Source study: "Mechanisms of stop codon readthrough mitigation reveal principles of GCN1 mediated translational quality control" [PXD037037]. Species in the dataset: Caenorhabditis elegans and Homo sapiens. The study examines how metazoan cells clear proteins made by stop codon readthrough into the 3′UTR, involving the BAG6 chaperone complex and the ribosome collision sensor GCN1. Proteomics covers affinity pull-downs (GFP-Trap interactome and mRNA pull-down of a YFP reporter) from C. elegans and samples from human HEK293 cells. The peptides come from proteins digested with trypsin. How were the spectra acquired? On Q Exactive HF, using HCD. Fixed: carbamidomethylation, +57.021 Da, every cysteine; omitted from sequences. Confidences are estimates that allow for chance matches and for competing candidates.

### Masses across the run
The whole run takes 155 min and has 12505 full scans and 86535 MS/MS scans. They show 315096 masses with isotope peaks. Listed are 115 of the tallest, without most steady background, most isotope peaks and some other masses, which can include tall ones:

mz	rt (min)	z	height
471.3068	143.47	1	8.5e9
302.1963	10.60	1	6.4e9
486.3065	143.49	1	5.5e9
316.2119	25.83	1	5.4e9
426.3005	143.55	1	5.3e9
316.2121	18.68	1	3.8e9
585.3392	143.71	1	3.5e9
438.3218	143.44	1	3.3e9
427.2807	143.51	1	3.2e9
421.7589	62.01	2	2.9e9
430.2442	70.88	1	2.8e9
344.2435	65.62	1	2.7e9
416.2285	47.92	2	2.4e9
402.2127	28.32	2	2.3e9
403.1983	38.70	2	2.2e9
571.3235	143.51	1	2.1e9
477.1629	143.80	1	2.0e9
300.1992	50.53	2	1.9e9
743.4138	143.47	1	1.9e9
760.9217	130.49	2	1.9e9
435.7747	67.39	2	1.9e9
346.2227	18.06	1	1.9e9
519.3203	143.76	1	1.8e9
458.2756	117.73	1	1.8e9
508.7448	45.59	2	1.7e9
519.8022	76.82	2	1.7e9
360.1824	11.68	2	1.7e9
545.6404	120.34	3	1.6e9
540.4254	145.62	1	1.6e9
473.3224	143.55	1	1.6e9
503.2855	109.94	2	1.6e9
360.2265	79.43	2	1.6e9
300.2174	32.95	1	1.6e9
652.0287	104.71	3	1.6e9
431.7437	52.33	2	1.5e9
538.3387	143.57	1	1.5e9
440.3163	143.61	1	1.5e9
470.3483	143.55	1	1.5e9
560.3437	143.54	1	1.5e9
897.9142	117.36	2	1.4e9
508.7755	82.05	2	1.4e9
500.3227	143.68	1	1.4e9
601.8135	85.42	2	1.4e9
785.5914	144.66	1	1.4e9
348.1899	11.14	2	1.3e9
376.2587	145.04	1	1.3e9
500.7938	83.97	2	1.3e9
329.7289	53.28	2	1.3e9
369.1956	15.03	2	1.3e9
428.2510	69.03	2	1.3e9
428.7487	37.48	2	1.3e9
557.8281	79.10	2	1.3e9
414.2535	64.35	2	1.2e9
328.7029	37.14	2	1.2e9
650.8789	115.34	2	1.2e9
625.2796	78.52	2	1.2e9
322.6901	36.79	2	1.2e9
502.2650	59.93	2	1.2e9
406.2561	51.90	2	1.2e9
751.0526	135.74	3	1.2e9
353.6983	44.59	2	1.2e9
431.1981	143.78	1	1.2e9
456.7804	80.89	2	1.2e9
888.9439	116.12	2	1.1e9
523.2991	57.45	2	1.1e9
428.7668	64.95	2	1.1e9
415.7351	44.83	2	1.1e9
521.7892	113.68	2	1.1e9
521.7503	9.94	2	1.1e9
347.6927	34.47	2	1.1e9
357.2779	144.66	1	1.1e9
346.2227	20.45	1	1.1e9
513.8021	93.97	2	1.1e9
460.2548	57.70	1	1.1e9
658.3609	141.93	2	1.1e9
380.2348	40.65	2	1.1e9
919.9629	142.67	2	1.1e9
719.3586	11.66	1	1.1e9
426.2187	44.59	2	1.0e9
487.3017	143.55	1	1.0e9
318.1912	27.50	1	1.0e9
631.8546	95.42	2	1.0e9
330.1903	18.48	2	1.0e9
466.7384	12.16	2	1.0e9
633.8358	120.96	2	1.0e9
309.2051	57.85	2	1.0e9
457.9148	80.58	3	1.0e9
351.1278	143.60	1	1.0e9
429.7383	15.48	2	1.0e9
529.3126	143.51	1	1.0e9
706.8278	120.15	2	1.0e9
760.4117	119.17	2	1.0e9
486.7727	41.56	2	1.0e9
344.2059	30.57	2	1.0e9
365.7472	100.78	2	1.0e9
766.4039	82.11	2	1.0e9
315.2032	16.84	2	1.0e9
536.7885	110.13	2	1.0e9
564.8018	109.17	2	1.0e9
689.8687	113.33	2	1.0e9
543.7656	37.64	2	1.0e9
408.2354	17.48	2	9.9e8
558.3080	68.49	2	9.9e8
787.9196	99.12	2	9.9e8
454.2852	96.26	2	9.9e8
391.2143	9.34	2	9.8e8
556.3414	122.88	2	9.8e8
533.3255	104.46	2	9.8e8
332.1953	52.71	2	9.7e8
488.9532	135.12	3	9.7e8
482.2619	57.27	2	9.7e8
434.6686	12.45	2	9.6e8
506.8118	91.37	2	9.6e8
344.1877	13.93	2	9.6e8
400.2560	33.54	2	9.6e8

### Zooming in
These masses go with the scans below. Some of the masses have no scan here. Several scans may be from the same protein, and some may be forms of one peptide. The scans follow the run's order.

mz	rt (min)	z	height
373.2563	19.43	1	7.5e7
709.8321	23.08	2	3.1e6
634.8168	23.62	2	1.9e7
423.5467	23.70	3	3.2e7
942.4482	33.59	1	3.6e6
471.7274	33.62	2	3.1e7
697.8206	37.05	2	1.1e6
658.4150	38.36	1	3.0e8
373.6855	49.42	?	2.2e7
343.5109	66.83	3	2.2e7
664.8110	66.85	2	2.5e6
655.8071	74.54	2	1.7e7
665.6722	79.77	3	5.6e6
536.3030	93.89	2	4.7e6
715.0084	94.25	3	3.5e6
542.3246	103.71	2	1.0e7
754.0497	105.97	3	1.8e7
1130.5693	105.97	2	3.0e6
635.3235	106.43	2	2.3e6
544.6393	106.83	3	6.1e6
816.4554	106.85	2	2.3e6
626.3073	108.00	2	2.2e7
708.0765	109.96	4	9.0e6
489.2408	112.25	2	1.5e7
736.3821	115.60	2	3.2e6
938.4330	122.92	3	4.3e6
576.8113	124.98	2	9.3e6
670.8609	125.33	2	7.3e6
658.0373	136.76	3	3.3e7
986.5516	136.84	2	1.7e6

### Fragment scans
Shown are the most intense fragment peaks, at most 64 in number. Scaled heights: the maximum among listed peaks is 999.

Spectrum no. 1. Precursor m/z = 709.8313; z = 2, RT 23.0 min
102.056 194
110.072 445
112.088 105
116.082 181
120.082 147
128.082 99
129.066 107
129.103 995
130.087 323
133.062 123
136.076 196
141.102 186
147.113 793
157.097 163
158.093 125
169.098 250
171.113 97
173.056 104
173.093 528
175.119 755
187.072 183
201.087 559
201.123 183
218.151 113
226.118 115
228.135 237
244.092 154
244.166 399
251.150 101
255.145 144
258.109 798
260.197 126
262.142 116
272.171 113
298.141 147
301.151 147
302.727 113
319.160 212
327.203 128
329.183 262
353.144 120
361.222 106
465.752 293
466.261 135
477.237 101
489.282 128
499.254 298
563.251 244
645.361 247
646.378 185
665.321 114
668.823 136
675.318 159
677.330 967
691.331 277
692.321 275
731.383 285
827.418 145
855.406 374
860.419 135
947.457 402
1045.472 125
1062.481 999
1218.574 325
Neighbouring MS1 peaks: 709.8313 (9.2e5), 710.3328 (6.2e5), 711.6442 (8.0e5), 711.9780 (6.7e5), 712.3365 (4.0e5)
Peptide candidates:
#1 AEGVDSENQQSVR (very high)
Peak labels: {"y9": 1062.481, "b3": 258.109, "y1": 175.119, "b2": 201.087, "a2": 173.093, "y8": 947.457, "y11": 1218.574, "y6": 731.383, "E immonium": 102.056, "y7": 860.419, "y4": 489.282, "y9-17": 1045.472, "y1-17": 158.093, "y3": 361.222, "R-17 immonium": 112.088}

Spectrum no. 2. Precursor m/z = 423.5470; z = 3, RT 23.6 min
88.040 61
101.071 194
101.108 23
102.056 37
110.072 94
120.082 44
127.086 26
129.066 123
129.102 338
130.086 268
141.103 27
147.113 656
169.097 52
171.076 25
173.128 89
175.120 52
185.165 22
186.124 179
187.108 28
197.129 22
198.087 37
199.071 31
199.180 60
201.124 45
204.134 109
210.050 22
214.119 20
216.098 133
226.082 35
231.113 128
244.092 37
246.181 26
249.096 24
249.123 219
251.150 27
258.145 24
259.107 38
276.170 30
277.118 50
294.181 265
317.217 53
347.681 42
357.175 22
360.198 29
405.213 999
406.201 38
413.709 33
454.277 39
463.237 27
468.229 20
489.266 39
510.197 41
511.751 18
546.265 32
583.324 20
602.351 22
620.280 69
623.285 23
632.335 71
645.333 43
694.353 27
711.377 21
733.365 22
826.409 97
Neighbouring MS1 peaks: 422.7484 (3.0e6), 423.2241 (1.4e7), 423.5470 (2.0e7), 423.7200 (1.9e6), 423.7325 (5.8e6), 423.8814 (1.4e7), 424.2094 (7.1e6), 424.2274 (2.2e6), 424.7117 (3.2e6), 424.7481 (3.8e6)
Peptide candidates:
#1 GATNVDQEHIGK (very high)
Peak labels: {"y1": 147.113, "y1-18": 129.102, "y1-17": 130.086, "a2": 101.071, "y2-18": 186.124, "b2": 129.066, "y2": 204.134, "y7": 826.409, "H immonium": 110.072, "D immonium": 88.040, "y3": 317.217, "y6-17(2+)": 347.681, "int DQEH": 510.197, "y4": 454.277, "E immonium": 102.056, "y7(2+)": 413.709, "y2-17": 187.108, "y6-17": 694.353, "y8(2+)": 463.237, "K immonium": 101.108, "y6": 711.377, "y5": 583.324, "y9-17(2+)": 511.751}

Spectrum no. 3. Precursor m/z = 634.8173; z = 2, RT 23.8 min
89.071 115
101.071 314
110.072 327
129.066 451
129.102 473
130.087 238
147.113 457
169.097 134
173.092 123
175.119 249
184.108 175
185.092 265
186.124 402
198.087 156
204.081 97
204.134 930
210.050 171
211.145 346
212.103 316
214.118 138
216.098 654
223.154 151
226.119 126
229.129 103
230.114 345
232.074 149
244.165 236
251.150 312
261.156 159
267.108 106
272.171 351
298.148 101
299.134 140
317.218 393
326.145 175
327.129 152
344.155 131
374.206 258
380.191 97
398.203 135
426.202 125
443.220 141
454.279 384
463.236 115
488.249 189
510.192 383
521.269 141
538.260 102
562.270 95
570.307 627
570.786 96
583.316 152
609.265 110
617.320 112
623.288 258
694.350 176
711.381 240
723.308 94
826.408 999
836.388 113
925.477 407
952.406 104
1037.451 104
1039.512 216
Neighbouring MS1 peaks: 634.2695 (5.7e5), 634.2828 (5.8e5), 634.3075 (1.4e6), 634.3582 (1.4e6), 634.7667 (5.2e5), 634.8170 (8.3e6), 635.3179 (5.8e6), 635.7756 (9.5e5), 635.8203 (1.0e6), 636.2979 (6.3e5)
Same neutral mass as scan 2, at another charge and at about the same time. The peaks in common include scan 2's y1, y2, y3, y4, y5, y6, y7 and y8(2+).
Peptide candidates:
#1 GATNVDQEHIGK (very high)
Peak labels: {"y7": 826.408, "y2": 204.134, "int TN": 216.098, "y1-18": 129.102, "y1": 147.113, "b2": 129.066, "y8": 925.477, "y2-18": 186.124, "y3": 317.218, "y4": 454.279, "int DQEH": 510.192, "b3": 230.114, "H immonium": 110.072, "b3-18": 212.103, "a2": 101.071, "int HI": 251.150, "y6": 711.381, "y1-17": 130.087, "y9": 1039.512, "y6-17": 694.350, "b4-18": 326.145, "int TN-18": 198.087, "y5": 583.316, "b4-17": 327.129, "int HI-28": 223.154, "b5": 443.220, "int NV": 214.118, "b4": 344.155, "b5-17": 426.202, "int AT": 173.092, "y8(2+)": 463.236, "int EH": 267.108, "b9": 952.406, "int EHI": 380.191, "y10(2+)": 570.786, "y10-17(2+)": 562.270}

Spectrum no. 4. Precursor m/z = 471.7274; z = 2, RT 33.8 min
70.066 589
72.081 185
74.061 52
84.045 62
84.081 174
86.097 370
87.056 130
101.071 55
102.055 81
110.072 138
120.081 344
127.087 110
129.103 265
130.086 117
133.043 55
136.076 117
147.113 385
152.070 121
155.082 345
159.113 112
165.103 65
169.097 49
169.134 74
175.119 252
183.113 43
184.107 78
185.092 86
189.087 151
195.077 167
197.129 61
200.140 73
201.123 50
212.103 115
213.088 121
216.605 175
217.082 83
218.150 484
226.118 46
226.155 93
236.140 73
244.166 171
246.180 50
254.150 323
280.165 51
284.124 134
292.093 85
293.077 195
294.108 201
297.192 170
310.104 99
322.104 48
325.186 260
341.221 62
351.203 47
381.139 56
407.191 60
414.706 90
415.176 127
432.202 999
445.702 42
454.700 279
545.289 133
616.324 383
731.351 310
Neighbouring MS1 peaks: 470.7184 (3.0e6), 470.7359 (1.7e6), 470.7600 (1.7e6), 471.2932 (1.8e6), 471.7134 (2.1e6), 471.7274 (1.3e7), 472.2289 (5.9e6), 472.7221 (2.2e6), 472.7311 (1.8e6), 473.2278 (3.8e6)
Peptide candidates:
#1 NPDALPCR (very high)
Peak labels: {"y3": 432.202, "P immonium": 70.066, "y5": 616.324, "L/I immonium": 86.097, "y6": 731.351, "y1": 175.119, "b2-17": 195.077, "int PDA": 284.124, "y4": 545.289, "a1": 87.056, "y3-17": 415.176, "b2": 212.103, "b3-17": 310.104, "y7(2+)": 414.706, "a2": 184.107, "b4-17": 381.139, "C(cam) immonium": 133.043}

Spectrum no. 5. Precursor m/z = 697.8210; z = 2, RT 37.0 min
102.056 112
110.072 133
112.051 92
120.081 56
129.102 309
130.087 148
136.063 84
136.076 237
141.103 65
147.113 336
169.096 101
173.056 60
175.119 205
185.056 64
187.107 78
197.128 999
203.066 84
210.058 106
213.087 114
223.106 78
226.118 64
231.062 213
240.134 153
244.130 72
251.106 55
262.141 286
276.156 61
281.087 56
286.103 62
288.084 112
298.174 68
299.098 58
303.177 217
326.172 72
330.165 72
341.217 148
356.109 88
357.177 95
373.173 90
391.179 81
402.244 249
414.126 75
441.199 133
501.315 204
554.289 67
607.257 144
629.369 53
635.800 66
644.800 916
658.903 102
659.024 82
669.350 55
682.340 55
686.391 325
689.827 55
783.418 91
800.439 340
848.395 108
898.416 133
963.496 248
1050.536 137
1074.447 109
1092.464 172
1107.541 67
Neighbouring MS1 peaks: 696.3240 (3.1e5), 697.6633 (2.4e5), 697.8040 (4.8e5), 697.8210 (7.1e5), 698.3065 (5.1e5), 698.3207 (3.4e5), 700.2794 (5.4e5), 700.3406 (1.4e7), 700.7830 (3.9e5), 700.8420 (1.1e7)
Peptide candidates:
#1 DDGGSYNGQVVQR (very high)
Peak labels: {"y7": 800.439, "y6": 686.391, "y3": 402.244, "y8": 963.496, "Y immonium": 136.076, "y2": 303.177, "b2": 231.062, "y1": 175.119, "y4": 501.315, "b11": 1092.464, "y9": 1050.536, "b3": 288.084, "b11-18": 1074.447, "y7-17": 783.418, "a2": 203.066, "b5-18": 414.126, "y10": 1107.541, "y10(2+)": 554.289, "y5": 629.369}

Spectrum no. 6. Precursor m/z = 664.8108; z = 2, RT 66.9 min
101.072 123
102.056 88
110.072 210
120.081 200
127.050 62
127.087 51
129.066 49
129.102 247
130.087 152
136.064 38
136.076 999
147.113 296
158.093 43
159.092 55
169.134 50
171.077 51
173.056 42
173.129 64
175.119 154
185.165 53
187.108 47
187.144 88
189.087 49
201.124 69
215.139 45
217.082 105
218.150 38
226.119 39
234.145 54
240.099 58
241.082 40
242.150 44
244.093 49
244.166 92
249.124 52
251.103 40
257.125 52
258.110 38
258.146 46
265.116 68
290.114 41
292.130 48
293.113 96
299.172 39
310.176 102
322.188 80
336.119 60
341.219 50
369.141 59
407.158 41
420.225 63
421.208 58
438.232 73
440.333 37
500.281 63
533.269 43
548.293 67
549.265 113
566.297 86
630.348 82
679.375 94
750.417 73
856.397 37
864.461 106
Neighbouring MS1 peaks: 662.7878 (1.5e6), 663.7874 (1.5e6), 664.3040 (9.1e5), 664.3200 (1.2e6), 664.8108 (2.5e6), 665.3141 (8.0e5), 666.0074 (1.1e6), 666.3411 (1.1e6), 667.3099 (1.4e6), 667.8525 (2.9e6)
Peptide candidates:
#1 GDYENAIQQYK (very high)
Peak labels: {"Y immonium": 136.076, "y1": 147.113, "y1-18": 129.102, "y1-17": 130.087, "Q immonium": 101.072, "y4-17": 549.265, "y7": 864.461, "y2": 310.176, "y5": 679.375, "E immonium": 102.056, "y4": 566.297, "y3": 438.232, "y6": 750.417, "y3-18": 420.225, "b3": 336.119, "y3-17": 421.208, "int IQQY": 533.269, "b2": 173.056, "int YEN": 407.158, "int NAI": 299.172}

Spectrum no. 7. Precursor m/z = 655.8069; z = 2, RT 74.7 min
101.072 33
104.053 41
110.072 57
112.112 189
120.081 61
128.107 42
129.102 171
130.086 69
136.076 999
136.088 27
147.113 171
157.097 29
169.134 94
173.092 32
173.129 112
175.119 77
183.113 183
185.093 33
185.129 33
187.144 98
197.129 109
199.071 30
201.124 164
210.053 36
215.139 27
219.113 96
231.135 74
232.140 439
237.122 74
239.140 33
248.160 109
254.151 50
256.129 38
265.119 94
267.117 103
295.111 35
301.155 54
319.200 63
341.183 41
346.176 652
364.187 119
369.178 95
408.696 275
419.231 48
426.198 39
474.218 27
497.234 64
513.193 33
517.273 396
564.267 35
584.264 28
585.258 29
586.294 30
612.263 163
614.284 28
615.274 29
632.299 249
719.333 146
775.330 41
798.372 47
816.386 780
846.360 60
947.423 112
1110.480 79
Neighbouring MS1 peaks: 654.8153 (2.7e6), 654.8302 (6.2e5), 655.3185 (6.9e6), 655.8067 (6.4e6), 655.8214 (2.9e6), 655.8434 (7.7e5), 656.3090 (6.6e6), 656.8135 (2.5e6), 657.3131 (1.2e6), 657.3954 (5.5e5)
Peptide candidates:
#1 VTYMPSN[Deamidated]GIDGR (very high)
Peak labels: {"Y immonium": 136.076, "y8": 816.386, "b3-18": 346.176, "y2": 232.140, "y5": 517.273, "y8(2+)": 408.696, "y6": 632.299, "b2-18": 183.113, "b2": 201.124, "y7": 719.333, "b3": 364.187, "a2": 173.129, "y9": 947.423, "int YM-28": 267.117, "int TY": 265.119, "y10": 1110.480, "y1": 175.119, "int TY-28": 237.122, "y8-18": 798.372, "M immonium": 104.053, "int YM": 295.111, "int PS": 185.093, "int PS-28": 157.097, "y6-17": 615.274, "y6-18": 614.284, "y9(2+)": 474.218}

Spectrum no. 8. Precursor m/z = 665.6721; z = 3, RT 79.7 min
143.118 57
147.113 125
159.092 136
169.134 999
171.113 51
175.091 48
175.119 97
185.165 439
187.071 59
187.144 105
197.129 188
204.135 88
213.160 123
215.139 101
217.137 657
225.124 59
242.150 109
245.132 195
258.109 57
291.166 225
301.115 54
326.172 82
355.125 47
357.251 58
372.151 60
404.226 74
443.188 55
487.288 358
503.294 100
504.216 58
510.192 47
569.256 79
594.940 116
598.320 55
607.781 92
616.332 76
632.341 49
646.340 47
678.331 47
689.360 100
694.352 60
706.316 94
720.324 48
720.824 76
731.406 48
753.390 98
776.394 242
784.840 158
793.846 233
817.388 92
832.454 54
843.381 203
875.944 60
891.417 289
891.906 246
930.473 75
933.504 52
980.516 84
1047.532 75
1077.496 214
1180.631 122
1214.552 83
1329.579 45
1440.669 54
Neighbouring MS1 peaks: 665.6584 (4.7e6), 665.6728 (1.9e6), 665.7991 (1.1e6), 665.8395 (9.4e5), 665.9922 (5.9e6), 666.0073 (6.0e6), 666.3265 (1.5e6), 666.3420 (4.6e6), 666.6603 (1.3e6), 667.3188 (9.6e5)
Peptide candidates:
#1 IMAGENAQSLNLHEPVSGK (very high)
Peak labels: {"a2": 217.137, "y5": 487.288, "y3": 291.166, "b2": 245.132, "y1": 147.113, "y11": 1180.631, "y7": 753.390, "y2": 204.135, "y9": 980.516, "int EPV": 326.172, "y6": 616.332, "int AGEN": 372.151, "y17(2+)": 875.944, "int AGE": 258.109, "int ENAQ": 443.188, "y6-18": 598.320, "int GEN": 301.115, "y12-17(2+)": 646.340}

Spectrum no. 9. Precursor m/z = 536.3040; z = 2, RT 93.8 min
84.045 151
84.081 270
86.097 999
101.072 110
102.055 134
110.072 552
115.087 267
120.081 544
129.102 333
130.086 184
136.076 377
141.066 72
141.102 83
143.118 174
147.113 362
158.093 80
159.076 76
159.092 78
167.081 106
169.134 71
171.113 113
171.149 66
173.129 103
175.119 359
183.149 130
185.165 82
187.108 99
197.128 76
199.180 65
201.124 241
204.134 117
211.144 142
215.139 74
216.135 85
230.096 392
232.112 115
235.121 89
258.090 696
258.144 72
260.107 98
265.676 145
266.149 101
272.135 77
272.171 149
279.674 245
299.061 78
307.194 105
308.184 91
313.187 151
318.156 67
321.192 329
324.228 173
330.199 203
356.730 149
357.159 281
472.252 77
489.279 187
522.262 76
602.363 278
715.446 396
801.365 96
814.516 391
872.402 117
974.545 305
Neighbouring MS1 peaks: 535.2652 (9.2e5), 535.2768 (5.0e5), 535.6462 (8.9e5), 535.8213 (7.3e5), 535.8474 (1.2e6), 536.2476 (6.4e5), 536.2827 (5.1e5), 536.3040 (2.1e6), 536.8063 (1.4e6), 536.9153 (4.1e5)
Peptide candidates:
#1 PCVIISLNR (very high)
Peak labels: {"L/I immonium": 86.097, "b2": 258.090, "y6": 715.446, "a2": 230.096, "y7": 814.516, "y1": 175.119, "y8": 974.545, "b3": 357.159, "y5": 602.363, "y4": 489.279, "y1-17": 158.093, "y2-17": 272.135, "y4-17": 472.252}

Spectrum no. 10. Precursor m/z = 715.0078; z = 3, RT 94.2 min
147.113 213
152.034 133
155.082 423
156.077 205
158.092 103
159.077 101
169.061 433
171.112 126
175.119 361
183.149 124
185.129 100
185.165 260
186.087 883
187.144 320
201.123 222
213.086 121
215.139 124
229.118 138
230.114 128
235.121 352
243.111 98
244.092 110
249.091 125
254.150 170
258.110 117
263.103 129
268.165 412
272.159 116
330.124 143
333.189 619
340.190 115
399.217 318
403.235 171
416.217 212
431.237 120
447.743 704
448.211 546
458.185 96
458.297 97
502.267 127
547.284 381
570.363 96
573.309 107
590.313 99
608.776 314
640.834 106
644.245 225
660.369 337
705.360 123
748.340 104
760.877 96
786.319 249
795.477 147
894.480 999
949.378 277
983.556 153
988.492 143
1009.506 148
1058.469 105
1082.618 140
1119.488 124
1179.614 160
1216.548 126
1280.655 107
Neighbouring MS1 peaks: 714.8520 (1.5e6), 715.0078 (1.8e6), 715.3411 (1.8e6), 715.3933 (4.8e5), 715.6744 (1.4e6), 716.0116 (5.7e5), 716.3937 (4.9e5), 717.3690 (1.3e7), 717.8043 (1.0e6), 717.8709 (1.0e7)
Peptide candidates:
#1 GQFDGTQETGLDPHLVN[Deamidated]GTR (very high)
Peak labels: {"y8": 894.480, "b2": 186.087, "y8(2+)": 447.743, "y3": 333.189, "y4": 448.211, "b2-17": 169.061, "y5": 547.284, "y1": 175.119, "int PH": 235.121, "y6": 660.369, "y7(2+)": 399.217, "int LD-28": 201.123, "int TGL-18": 254.150, "y11": 1179.614, "y9": 1009.506, "int LD": 229.118, "int FD": 263.103, "int TQ": 230.114, "int GL": 171.112, "y13(2+)": 705.360, "int DP": 213.086, "int QE": 258.110, "int TGL": 272.159, "y12": 1280.655, "y12(2+)": 640.834, "a2": 158.092, "int GT": 159.077, "y11(2+)": 590.313, "y14-17(2+)": 760.877}

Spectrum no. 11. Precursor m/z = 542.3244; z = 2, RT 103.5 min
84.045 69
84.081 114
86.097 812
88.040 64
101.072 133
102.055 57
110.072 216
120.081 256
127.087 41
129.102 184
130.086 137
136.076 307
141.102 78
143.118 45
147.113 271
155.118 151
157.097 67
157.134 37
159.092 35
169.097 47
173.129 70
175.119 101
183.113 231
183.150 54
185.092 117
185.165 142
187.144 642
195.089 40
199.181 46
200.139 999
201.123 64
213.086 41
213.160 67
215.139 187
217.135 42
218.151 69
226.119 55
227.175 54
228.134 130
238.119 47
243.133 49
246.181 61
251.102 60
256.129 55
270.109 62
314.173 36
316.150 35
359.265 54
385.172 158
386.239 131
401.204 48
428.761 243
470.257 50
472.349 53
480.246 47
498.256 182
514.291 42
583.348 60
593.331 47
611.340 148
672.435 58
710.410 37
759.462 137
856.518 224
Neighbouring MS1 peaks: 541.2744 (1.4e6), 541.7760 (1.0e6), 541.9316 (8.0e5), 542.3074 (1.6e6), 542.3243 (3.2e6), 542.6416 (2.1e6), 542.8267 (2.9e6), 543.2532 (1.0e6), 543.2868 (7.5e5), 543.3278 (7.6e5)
Peptide candidates:
#1 NLPSAELLVK (very high)
Peak labels: {"a2": 200.139, "L/I immonium": 86.097, "y1": 147.113, "y8(2+)": 428.761, "y8": 856.518, "y1-18": 129.102, "int PSAEL": 498.256, "int PSAE": 385.172, "int PSAELL": 611.340, "y7": 759.462, "y1-17": 130.086, "b2": 228.134, "K-17 immonium": 84.081, "E-18 immonium": 84.045, "y2": 246.181, "y6": 672.435, "E immonium": 102.055, "int PSA": 256.129, "y3": 359.265, "y4": 472.349, "int SAEL": 401.204, "int PSA-18": 238.119, "int AEL": 314.173}

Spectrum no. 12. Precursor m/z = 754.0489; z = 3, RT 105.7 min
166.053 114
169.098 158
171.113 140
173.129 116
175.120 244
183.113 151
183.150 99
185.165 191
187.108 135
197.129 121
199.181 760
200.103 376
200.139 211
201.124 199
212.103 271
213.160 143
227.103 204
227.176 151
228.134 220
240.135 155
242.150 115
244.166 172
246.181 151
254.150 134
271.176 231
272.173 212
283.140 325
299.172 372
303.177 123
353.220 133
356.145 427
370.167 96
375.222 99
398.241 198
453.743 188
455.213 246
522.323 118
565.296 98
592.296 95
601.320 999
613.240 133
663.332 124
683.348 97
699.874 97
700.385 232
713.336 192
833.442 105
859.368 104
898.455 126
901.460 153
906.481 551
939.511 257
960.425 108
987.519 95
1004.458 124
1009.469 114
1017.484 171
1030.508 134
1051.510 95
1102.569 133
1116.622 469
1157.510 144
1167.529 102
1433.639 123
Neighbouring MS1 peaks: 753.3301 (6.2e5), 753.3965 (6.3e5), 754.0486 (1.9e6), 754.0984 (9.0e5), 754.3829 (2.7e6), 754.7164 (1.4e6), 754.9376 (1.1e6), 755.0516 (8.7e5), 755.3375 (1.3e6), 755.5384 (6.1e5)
Peptide candidates:
#1 LIGWRPTDYQENSVPEEVK (very high)
Peak labels: {"y5": 601.320, "a2": 199.181, "int PEE": 356.145, "b8": 939.511, "int VPEE": 455.213, "y6": 700.385, "y17(2+)": 1017.484, "y8": 901.460, "b2": 227.176, "y2": 246.181, "y9": 1030.508, "b6-18(2+)": 353.220, "b9": 1102.569, "y3": 375.222}

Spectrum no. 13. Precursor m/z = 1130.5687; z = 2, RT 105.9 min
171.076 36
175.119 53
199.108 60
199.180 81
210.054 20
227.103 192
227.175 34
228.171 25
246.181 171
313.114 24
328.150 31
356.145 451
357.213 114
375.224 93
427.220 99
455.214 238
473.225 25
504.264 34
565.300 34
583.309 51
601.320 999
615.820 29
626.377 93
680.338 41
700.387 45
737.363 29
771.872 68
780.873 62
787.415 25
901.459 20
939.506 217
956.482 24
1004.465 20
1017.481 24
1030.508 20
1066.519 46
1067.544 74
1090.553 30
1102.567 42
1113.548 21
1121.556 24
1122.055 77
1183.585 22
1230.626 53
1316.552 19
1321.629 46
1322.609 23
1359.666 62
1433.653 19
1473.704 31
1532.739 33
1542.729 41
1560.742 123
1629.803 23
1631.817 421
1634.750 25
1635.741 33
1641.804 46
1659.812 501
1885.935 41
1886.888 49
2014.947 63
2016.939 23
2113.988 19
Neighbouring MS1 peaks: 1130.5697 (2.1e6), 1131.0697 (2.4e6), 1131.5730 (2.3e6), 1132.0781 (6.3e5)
Same neutral mass as scan 12, at another charge and at about the same time. The peaks in common include scan 12's b9, y2, y3, y5, y6, y8, y9 and y17(2+).
Peptide candidates:
#1 LIGWRPTDYQENSVPEEVK (very high)
Peak labels: {"y5": 601.320, "b14": 1659.812, "int PEE": 356.145, "a14": 1631.817, "int VPEE": 455.214, "b8": 939.506, "int PE": 227.103, "y2": 246.181, "b13": 1560.742, "y3-18": 357.213, "y3": 375.224, "b5": 626.377, "a2": 199.180, "parent-17(2+)": 1122.055, "b13-18(2+)": 771.872, "b17": 2014.947, "b11": 1359.666, "b13(2+)": 780.873, "int PT": 199.108, "b10": 1230.626, "y5-18": 583.309, "y11": 1321.629, "b14-18": 1641.804, "y6": 700.387, "b9": 1102.567, "b13-18": 1542.729, "b11(2+)": 680.338, "y4": 504.264, "b2": 227.175, "a13": 1532.739, "y14 M+1": 1635.741, "b12": 1473.704, "b12(2+)": 737.363, "b10(2+)": 615.820, "y7": 787.415, "y14": 1634.750, "y2-18": 228.171, "parent-18(2+)": 1121.556, "y17(2+)": 1017.481, "y17-17": 2016.939, "y8": 901.459, "y9": 1030.508}

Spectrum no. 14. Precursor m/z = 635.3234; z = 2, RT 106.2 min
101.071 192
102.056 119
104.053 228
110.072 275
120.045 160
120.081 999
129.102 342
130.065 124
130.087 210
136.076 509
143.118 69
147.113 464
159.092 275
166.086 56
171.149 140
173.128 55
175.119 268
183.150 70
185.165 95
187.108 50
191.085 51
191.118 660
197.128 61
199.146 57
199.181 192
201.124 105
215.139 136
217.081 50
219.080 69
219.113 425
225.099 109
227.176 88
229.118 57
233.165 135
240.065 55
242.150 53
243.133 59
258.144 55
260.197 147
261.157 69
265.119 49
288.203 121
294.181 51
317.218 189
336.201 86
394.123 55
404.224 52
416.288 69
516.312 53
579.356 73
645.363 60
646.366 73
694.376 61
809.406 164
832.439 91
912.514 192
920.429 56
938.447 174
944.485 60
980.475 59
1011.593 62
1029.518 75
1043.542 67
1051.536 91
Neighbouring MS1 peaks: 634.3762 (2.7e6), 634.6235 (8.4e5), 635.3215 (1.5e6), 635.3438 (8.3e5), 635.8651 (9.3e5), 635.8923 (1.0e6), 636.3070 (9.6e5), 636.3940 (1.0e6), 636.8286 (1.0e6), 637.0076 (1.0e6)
Peptide candidates:
#1 AFIEN[Deamidated]DYVGIK (very high)
Peak labels: {"F immonium": 120.081, "a2": 191.118, "Y immonium": 136.076, "y1": 147.113, "b2": 219.113, "y1-18": 129.102, "y1-17": 130.087, "y3": 317.218, "y8": 938.447, "y7": 809.406, "y2": 260.197, "int IE-28": 215.139, "int FI-28": 233.165, "E immonium": 102.056, "y9": 1051.536, "y5": 579.356, "int FI": 261.157, "y4": 416.288, "y6": 694.376, "int IE": 243.133, "y8-18": 920.429, "int N[Deamidated]DY": 394.123}

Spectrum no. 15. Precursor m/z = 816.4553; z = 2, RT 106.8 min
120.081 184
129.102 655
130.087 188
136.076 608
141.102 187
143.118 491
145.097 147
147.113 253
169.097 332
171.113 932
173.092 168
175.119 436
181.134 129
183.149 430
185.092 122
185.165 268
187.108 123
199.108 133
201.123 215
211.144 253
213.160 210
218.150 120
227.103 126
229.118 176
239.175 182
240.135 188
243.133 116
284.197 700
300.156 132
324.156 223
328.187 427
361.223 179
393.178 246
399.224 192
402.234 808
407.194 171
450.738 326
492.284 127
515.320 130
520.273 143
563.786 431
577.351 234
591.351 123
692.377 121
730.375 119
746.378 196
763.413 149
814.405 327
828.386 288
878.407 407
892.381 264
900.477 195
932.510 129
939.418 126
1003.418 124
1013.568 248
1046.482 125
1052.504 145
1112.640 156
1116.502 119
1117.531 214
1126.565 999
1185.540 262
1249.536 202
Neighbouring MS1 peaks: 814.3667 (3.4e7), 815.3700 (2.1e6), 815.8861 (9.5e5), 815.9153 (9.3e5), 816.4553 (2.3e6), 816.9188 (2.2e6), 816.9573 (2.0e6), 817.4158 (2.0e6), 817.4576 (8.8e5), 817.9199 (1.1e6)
Peptide candidates:
#1 KYDIVAQGIELPSAK (very high)
Peak labels: {"y4": 402.234, "y1-18": 129.102, "Y immonium": 136.076, "y1": 147.113, "y10": 1013.568, "y2-17": 201.123, "y8-17(2+)": 399.224, "y1-17": 130.087, "b3": 407.194, "y11": 1112.640, "b4": 520.273, "y5": 515.320, "a4": 492.284, "y2": 218.150}
Further peaks fit a co-eluting peptide: TAYGLPEHADAFALR (2+), giving b2 173.092, y1 175.119, b4 393.178, y5 577.351, y6 692.377, y7 763.413, y8 900.477, y10 1126.565

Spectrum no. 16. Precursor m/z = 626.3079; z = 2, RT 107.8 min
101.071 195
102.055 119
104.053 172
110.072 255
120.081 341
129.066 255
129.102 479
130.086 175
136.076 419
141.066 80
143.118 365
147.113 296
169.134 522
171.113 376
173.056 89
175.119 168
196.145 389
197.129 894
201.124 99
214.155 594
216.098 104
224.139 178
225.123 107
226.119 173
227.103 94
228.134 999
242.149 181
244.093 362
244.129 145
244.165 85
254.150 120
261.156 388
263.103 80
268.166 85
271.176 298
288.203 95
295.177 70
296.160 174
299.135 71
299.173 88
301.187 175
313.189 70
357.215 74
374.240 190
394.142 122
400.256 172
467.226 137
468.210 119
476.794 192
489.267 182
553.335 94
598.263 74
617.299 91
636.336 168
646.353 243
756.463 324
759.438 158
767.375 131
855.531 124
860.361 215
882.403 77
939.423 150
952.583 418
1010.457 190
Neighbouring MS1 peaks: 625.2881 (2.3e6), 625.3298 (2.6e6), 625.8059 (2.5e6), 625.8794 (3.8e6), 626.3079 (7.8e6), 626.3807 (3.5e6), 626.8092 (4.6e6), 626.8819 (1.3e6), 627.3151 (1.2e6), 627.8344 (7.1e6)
Peptide candidates:
#1 QLAGDMFDLNK (very high)
Peak labels: {"a2": 214.155, "y1-18": 129.102, "y2": 261.156, "int AGD": 244.093, "F immonium": 120.081, "y1": 147.113, "b8-18": 860.361, "a1": 101.071, "y9": 1010.457, "y3": 374.240, "y4": 489.267, "b2": 242.149, "b2-18": 224.139, "y1-17": 130.086, "b3-17": 296.160, "M immonium": 104.053, "y5": 636.336, "y8": 939.423, "y2-17": 244.129, "b5-18": 467.226, "y6": 767.375, "int DMF": 394.142, "b5-17": 468.210, "b2-17": 225.123, "parent-18(2+)": 617.299, "y7": 882.403, "y3-17": 357.215, "b6-18": 598.263, "b3-18": 295.177, "b3": 313.189}

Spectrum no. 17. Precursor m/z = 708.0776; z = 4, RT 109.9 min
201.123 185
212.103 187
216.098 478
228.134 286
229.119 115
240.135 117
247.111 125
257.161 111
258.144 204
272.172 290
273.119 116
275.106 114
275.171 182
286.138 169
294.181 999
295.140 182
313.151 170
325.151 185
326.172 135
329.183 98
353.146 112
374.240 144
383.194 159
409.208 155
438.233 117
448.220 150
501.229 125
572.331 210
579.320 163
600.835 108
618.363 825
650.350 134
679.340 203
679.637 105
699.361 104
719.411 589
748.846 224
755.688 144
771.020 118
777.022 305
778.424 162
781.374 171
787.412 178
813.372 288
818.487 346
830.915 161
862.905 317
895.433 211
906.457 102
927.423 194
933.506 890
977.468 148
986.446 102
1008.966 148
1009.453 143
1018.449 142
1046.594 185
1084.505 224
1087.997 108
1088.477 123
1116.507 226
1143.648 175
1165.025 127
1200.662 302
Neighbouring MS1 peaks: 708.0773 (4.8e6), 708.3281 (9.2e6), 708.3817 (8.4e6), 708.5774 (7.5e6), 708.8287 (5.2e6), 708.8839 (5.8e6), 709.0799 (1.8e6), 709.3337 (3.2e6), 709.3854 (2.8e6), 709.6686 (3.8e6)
Peptide candidates:
#1 GDLNTPGGTYEVESM[Oxidation]GFRDHAGLDFK (very high)
Peak labels: {"y2": 294.181, "y15(2+)": 862.905, "y21(3+)": 777.022, "b9": 813.372, "y20(2+)": 1116.507, "y20-64(2+)": 1084.505, "y13(2+)": 748.846, "y16-64(2+)": 895.433, "a3": 258.144, "y16(2+)": 927.423, "int PGG": 212.103, "int NTP-18": 295.140, "y7": 787.412, "int NTP": 313.151, "b3": 286.138, "y5": 579.320, "y3": 409.208, "y17(2+)": 1008.966, "y6": 650.350, "y21(2+)": 1165.025, "b5": 501.229, "y19(2+)": 1087.997, "int LNT": 329.183}
Further peaks fit a co-eluting peptide: TNGPIDVTPFVQK (2+), giving b2 216.098, b3 273.119, y2 275.171, y3 374.240, y5 618.363, y6 719.411, y8 933.506, y11 1200.662

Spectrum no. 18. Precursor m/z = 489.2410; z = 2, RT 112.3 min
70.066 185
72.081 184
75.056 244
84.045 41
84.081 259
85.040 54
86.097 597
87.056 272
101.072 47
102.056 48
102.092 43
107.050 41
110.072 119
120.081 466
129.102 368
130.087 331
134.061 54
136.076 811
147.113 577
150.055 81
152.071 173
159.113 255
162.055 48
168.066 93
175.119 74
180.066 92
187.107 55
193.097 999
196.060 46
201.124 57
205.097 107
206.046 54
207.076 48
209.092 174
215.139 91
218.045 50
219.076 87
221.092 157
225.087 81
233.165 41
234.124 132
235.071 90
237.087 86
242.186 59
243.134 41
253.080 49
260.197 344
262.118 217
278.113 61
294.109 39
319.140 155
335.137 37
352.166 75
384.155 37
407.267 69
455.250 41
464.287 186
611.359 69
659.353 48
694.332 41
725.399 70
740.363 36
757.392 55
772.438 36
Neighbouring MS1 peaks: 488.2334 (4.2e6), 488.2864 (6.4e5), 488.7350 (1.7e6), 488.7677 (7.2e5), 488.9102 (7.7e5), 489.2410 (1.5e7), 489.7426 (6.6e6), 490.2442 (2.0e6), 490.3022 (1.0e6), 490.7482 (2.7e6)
Peptide candidates:
#1 YGNYLYGK (moderate)
Peak labels: {"a2": 193.097, "Y immonium": 136.076, "L/I immonium": 86.097, "y1": 147.113, "y1-18": 129.102, "y1-17": 130.087, "N immonium": 87.056, "K-17 immonium": 84.081, "b2": 221.092, "y2-17": 187.107, "y6": 757.392, "b3": 335.137, "y6-17": 740.363}

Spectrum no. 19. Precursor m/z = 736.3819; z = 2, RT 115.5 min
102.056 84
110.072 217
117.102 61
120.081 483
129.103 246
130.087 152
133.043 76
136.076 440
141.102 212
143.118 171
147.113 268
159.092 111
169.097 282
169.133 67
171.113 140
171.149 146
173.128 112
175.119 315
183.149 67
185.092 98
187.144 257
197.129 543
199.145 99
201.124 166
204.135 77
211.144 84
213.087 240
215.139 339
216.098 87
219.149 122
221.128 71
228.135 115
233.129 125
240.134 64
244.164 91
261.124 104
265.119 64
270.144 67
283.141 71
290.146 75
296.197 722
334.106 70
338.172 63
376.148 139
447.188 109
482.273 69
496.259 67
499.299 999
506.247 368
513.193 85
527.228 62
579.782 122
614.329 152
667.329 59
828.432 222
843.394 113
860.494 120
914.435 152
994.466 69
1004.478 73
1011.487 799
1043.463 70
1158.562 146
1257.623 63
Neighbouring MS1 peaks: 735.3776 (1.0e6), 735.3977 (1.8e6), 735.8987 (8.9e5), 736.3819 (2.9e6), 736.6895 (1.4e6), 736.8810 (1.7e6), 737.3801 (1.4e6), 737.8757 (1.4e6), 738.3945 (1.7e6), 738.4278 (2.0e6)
Peptide candidates:
#1 ITVFPANDDPLNR (very high)
Peak labels: {"y4": 499.299, "y9": 1011.487, "b3-18": 296.197, "b2-18": 197.129, "F immonium": 120.081, "y9(2+)": 506.247, "b2": 215.139, "y1": 175.119, "int PA": 169.097, "a2": 187.144, "int DP": 213.087, "int PA-28": 141.102, "int TV": 201.124, "y8": 914.435, "y5": 614.329, "y10": 1158.562, "y10(2+)": 579.782, "int LN": 228.135, "y7": 843.394, "int TV-28": 173.128, "int DP-28": 185.092, "int PANDD": 513.193, "int PL": 211.144, "int PAN": 283.141, "y9-17": 994.466, "y4-17": 482.273, "int PL-28": 183.149, "y11": 1257.623}

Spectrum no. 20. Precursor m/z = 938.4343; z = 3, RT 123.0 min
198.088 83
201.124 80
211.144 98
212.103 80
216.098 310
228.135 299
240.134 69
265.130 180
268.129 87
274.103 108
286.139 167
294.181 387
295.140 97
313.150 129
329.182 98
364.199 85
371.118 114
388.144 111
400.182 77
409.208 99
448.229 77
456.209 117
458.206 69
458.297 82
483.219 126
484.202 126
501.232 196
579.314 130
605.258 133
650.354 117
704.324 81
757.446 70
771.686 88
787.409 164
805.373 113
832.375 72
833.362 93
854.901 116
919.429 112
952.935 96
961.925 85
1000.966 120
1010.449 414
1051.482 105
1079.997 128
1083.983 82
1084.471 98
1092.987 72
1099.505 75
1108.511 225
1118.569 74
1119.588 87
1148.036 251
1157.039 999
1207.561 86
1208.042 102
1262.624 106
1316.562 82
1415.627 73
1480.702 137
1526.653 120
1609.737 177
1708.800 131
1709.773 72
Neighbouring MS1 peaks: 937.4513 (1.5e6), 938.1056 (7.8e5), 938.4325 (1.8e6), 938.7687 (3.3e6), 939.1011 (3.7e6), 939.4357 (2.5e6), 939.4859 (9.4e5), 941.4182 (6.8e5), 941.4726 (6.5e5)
Compared with scan 17, the neutral mass is about 16.00 Da lighter. Shared peaks include that scan's b3, b5, y2, y3, y5, y6 and y7. Shifted by that mass, divided by the ion's charge: that scan's y15(2+) to 854.901, y16(2+) to 919.429, y17(2+) to 1000.966, y19(2+) to 1079.997, y20(2+) to 1108.511.
Peptide candidates:
#1 GDLNTPGGTYEVESMGFRDHAGLDFK (very high)
Peak labels: {"y21(2+)": 1157.039, "y2": 294.181, "int NT": 216.098, "int LN": 228.135, "y21-18(2+)": 1148.036, "y20(2+)": 1108.511, "b5": 501.232, "y14": 1609.737, "b3": 286.139, "y7": 787.409, "y13": 1480.702, "int PGGTYE": 605.258, "y15": 1708.800, "y5": 579.314, "int NTP": 313.150, "y19(2+)": 1079.997, "b5-17": 484.202, "b5-18": 483.219, "y17(2+)": 1000.966, "y6": 650.354, "y15(2+)": 854.901, "y14(2+)": 805.373, "y16(2+)": 919.429, "y11": 1262.624, "y18(2+)": 1051.482, "y3": 409.208, "int LNT": 329.182, "int NTP-18": 295.140, "b3-18": 268.129, "y22(2+)": 1207.561, "int NT-18": 198.088, "b13-17": 1316.562, "int PGG": 212.103, "b4": 400.182, "y20-18(2+)": 1099.505}

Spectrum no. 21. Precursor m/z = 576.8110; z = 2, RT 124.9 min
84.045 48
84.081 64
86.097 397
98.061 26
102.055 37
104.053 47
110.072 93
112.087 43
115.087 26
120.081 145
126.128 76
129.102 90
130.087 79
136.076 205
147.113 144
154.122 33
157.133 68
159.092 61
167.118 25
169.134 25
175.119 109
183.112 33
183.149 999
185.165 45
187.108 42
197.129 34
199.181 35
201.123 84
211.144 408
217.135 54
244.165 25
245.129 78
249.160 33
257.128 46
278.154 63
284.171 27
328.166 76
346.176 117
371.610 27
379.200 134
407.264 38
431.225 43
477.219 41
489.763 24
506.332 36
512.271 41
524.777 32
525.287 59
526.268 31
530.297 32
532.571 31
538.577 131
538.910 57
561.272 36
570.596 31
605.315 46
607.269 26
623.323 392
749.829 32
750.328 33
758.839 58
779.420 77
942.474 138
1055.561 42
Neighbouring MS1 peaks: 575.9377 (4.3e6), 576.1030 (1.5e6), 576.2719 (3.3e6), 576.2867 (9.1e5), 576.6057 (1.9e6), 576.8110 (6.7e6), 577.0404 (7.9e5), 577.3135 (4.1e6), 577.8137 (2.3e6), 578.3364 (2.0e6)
Peptide candidates:
#1 PLYGVPFTMK (very high)
Peak labels: {"a2": 183.149, "b2": 211.144, "L/I immonium": 86.097, "y5": 623.323, "Y immonium": 136.076, "F immonium": 120.081, "y1": 147.113, "y8": 942.474, "y3": 379.200, "int PFT": 346.176, "y1-18": 129.102, "y1-17": 130.087, "int PF": 245.129, "y7": 779.420, "int PFT-18": 328.166, "K-17 immonium": 84.081, "y2": 278.154, "int PF-28": 217.135, "M immonium": 104.053, "y5-18": 605.315, "b4": 431.225, "y9": 1055.561, "int PFTM": 477.219, "int VP": 197.129, "b5": 530.297, "y4": 526.268, "int VP-28": 169.134}

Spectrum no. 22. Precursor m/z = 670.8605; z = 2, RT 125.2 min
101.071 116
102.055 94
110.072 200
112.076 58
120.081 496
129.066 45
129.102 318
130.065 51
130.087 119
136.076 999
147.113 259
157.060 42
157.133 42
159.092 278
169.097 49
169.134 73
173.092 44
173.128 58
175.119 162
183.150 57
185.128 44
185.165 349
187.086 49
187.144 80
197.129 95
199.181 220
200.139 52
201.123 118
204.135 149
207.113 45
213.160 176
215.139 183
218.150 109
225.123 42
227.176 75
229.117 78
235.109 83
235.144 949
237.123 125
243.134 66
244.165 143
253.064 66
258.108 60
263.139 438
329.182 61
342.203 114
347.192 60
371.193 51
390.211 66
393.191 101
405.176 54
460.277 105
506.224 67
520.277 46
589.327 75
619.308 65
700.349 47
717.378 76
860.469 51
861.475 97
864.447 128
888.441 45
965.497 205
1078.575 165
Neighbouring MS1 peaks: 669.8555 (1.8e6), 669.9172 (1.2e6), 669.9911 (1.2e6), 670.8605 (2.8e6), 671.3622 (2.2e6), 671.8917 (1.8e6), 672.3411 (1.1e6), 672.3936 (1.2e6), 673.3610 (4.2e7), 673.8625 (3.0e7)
Peptide candidates:
#1 YVITFQELEAK (very high)
Peak labels: {"Y immonium": 136.076, "a2": 235.144, "F immonium": 120.081, "b2": 263.139, "int VI-28": 185.165, "y1-18": 129.102, "y1": 147.113, "y8": 965.497, "int IT": 215.139, "int VI": 213.160, "y9": 1078.575, "y7": 864.447, "y1-17": 130.087, "y2-17": 201.123, "Q immonium": 101.071, "y2": 218.150, "y4": 460.277, "int IT-18": 197.129, "E immonium": 102.055, "int IT-28": 187.144, "y6": 717.378, "y5": 589.327, "int TFQE": 506.224, "int EL": 243.134, "y3-18": 329.182, "y3": 347.192, "int QE": 258.108, "int FQE": 405.176, "y2-18": 200.139, "int QEL": 371.193, "y6-17": 700.349, "int EL-18": 225.123}

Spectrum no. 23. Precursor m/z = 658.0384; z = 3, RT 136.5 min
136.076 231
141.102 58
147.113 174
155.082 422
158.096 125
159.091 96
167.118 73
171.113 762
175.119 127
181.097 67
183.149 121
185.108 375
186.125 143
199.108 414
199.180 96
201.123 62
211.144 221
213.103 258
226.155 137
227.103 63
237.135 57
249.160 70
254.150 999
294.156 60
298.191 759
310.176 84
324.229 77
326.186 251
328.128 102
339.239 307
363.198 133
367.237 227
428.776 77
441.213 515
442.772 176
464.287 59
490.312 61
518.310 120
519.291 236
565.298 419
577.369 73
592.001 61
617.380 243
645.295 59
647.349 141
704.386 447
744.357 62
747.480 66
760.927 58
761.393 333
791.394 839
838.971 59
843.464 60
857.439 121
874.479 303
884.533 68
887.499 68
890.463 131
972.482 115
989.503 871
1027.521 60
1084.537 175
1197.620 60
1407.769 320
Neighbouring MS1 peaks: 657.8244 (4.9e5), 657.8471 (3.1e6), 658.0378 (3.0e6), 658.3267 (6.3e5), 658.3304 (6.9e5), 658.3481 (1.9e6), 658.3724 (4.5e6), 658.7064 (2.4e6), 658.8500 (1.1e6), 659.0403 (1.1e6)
Peptide candidates:
#1 PTPGVIPLIGHVPEPTGYK (very high)
Peak labels: {"int PGV": 254.150, "y7": 791.394, "a2": 171.113, "y13(2+)": 704.386, "y5": 565.298, "b2": 199.108, "y13": 1407.769, "int PLIGHV": 617.380, "Y immonium": 136.076, "int PGVI": 367.237, "y10": 1084.537, "y1": 147.113, "y12-17(2+)": 647.349, "y8": 890.463, "int PLIGH": 518.310, "y2": 310.176, "int IPL": 324.229, "int PGVIPL": 577.369, "y17(2+)": 887.499, "b2-18": 181.097, "y17(3+)": 592.001, "int GHV": 294.156, "y9": 1027.521, "y11": 1197.620, "int PGVIP": 464.287, "y16(2+)": 838.971, "y14(2+)": 760.927}

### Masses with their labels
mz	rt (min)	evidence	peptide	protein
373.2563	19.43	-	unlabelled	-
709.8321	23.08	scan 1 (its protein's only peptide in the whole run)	AEGVDSENQQSVR	Asparagine synthetase domain-containing protein (Q21555) (rests on one peptide)
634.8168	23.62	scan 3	GATNVDQEHIGK	nkb-1
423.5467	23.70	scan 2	GATNVDQEHIGK	nkb-1
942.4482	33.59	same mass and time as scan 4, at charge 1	NPDALPCR	nkb-1
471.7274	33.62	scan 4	NPDALPCR	nkb-1
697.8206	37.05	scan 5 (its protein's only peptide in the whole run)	DDGGSYNGQVVQR	Carbohydrate kinase PfkB domain-containing protein (Q22721) (rests on one peptide)
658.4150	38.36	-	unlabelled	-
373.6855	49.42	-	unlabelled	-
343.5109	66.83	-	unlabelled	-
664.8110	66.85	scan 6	GDYENAIQQYK	vps-11
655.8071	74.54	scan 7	VTYMPSN[Deamidated]GIDGR	nkb-1
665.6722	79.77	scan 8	IMAGENAQSLNLHEPVSGK	Amidase domain-containing protein (Q9NAB7)
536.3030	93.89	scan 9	PCVIISLNR	nkb-1
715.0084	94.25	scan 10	GQFDGTQETGLDPHLVN[Deamidated]GTR	mpst-1
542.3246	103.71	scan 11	NLPSAELLVK	mpst-1
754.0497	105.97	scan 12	LIGWRPTDYQENSVPEEVK	nkb-1
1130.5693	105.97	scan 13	LIGWRPTDYQENSVPEEVK	nkb-1
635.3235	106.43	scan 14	AFIEN[Deamidated]DYVGIK	ndua-2
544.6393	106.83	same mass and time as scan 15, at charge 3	KYDIVAQGIELPSAK	Amidase domain-containing protein (Q9NAB7)
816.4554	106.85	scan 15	KYDIVAQGIELPSAK	Amidase domain-containing protein (Q9NAB7)
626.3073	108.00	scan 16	QLAGDMFDLNK	Y54F10AM.8
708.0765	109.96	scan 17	GDLNTPGGTYEVESM[Oxidation]GFRDHAGLDFK	Y54F10AM.8
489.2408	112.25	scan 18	YGNYLYGK (uncertain)	vps-11, if the peptide is right
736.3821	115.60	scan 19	ITVFPANDDPLNR	Y45F10C.4
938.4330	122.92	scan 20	GDLNTPGGTYEVESMGFRDHAGLDFK	Y54F10AM.8
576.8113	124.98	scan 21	PLYGVPFTMK	Amidase domain-containing protein (Q9NAB7)
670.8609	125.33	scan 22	YVITFQELEAK	mpst-1
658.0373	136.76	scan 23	PTPGVIPLIGHVPEPTGYK	Amidase domain-containing protein (Q9NAB7)
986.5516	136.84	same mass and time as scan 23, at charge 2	PTPGVIPLIGHVPEPTGYK	Amidase domain-containing protein (Q9NAB7)

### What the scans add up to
- Scans 2, 3, 4, 7, 9, 12 and 13: 5 peptides of Sodium/potassium-transporting ATPase subunit beta-1 (nkb-1, Q93235). These scans cover residues 159-166, 189-216 and 230-253 of its 320 residues.
- Scans 8, 15, 21 and 23: 4 peptides of Amidase domain-containing protein (CELE_Y53F4B.18, Q9NAB7). These scans cover residues 125-134, 248-266, 288-306 and 343-357 of its 535 residues.
- Scans 10, 11 and 22: 3 peptides of Putative thiosulfate sulfurtransferase mpst-1 (mpst-1, O17730). These scans cover residues 181-191, 215-234 and 240-249 of its 328 residues.
- Scans 16, 17 and 20: 2 peptides of Putative phospholipase B-like 3 (Y54F10AM.8, Q9BL07). These scans cover residues 202-212 and 489-514 of its 581 residues.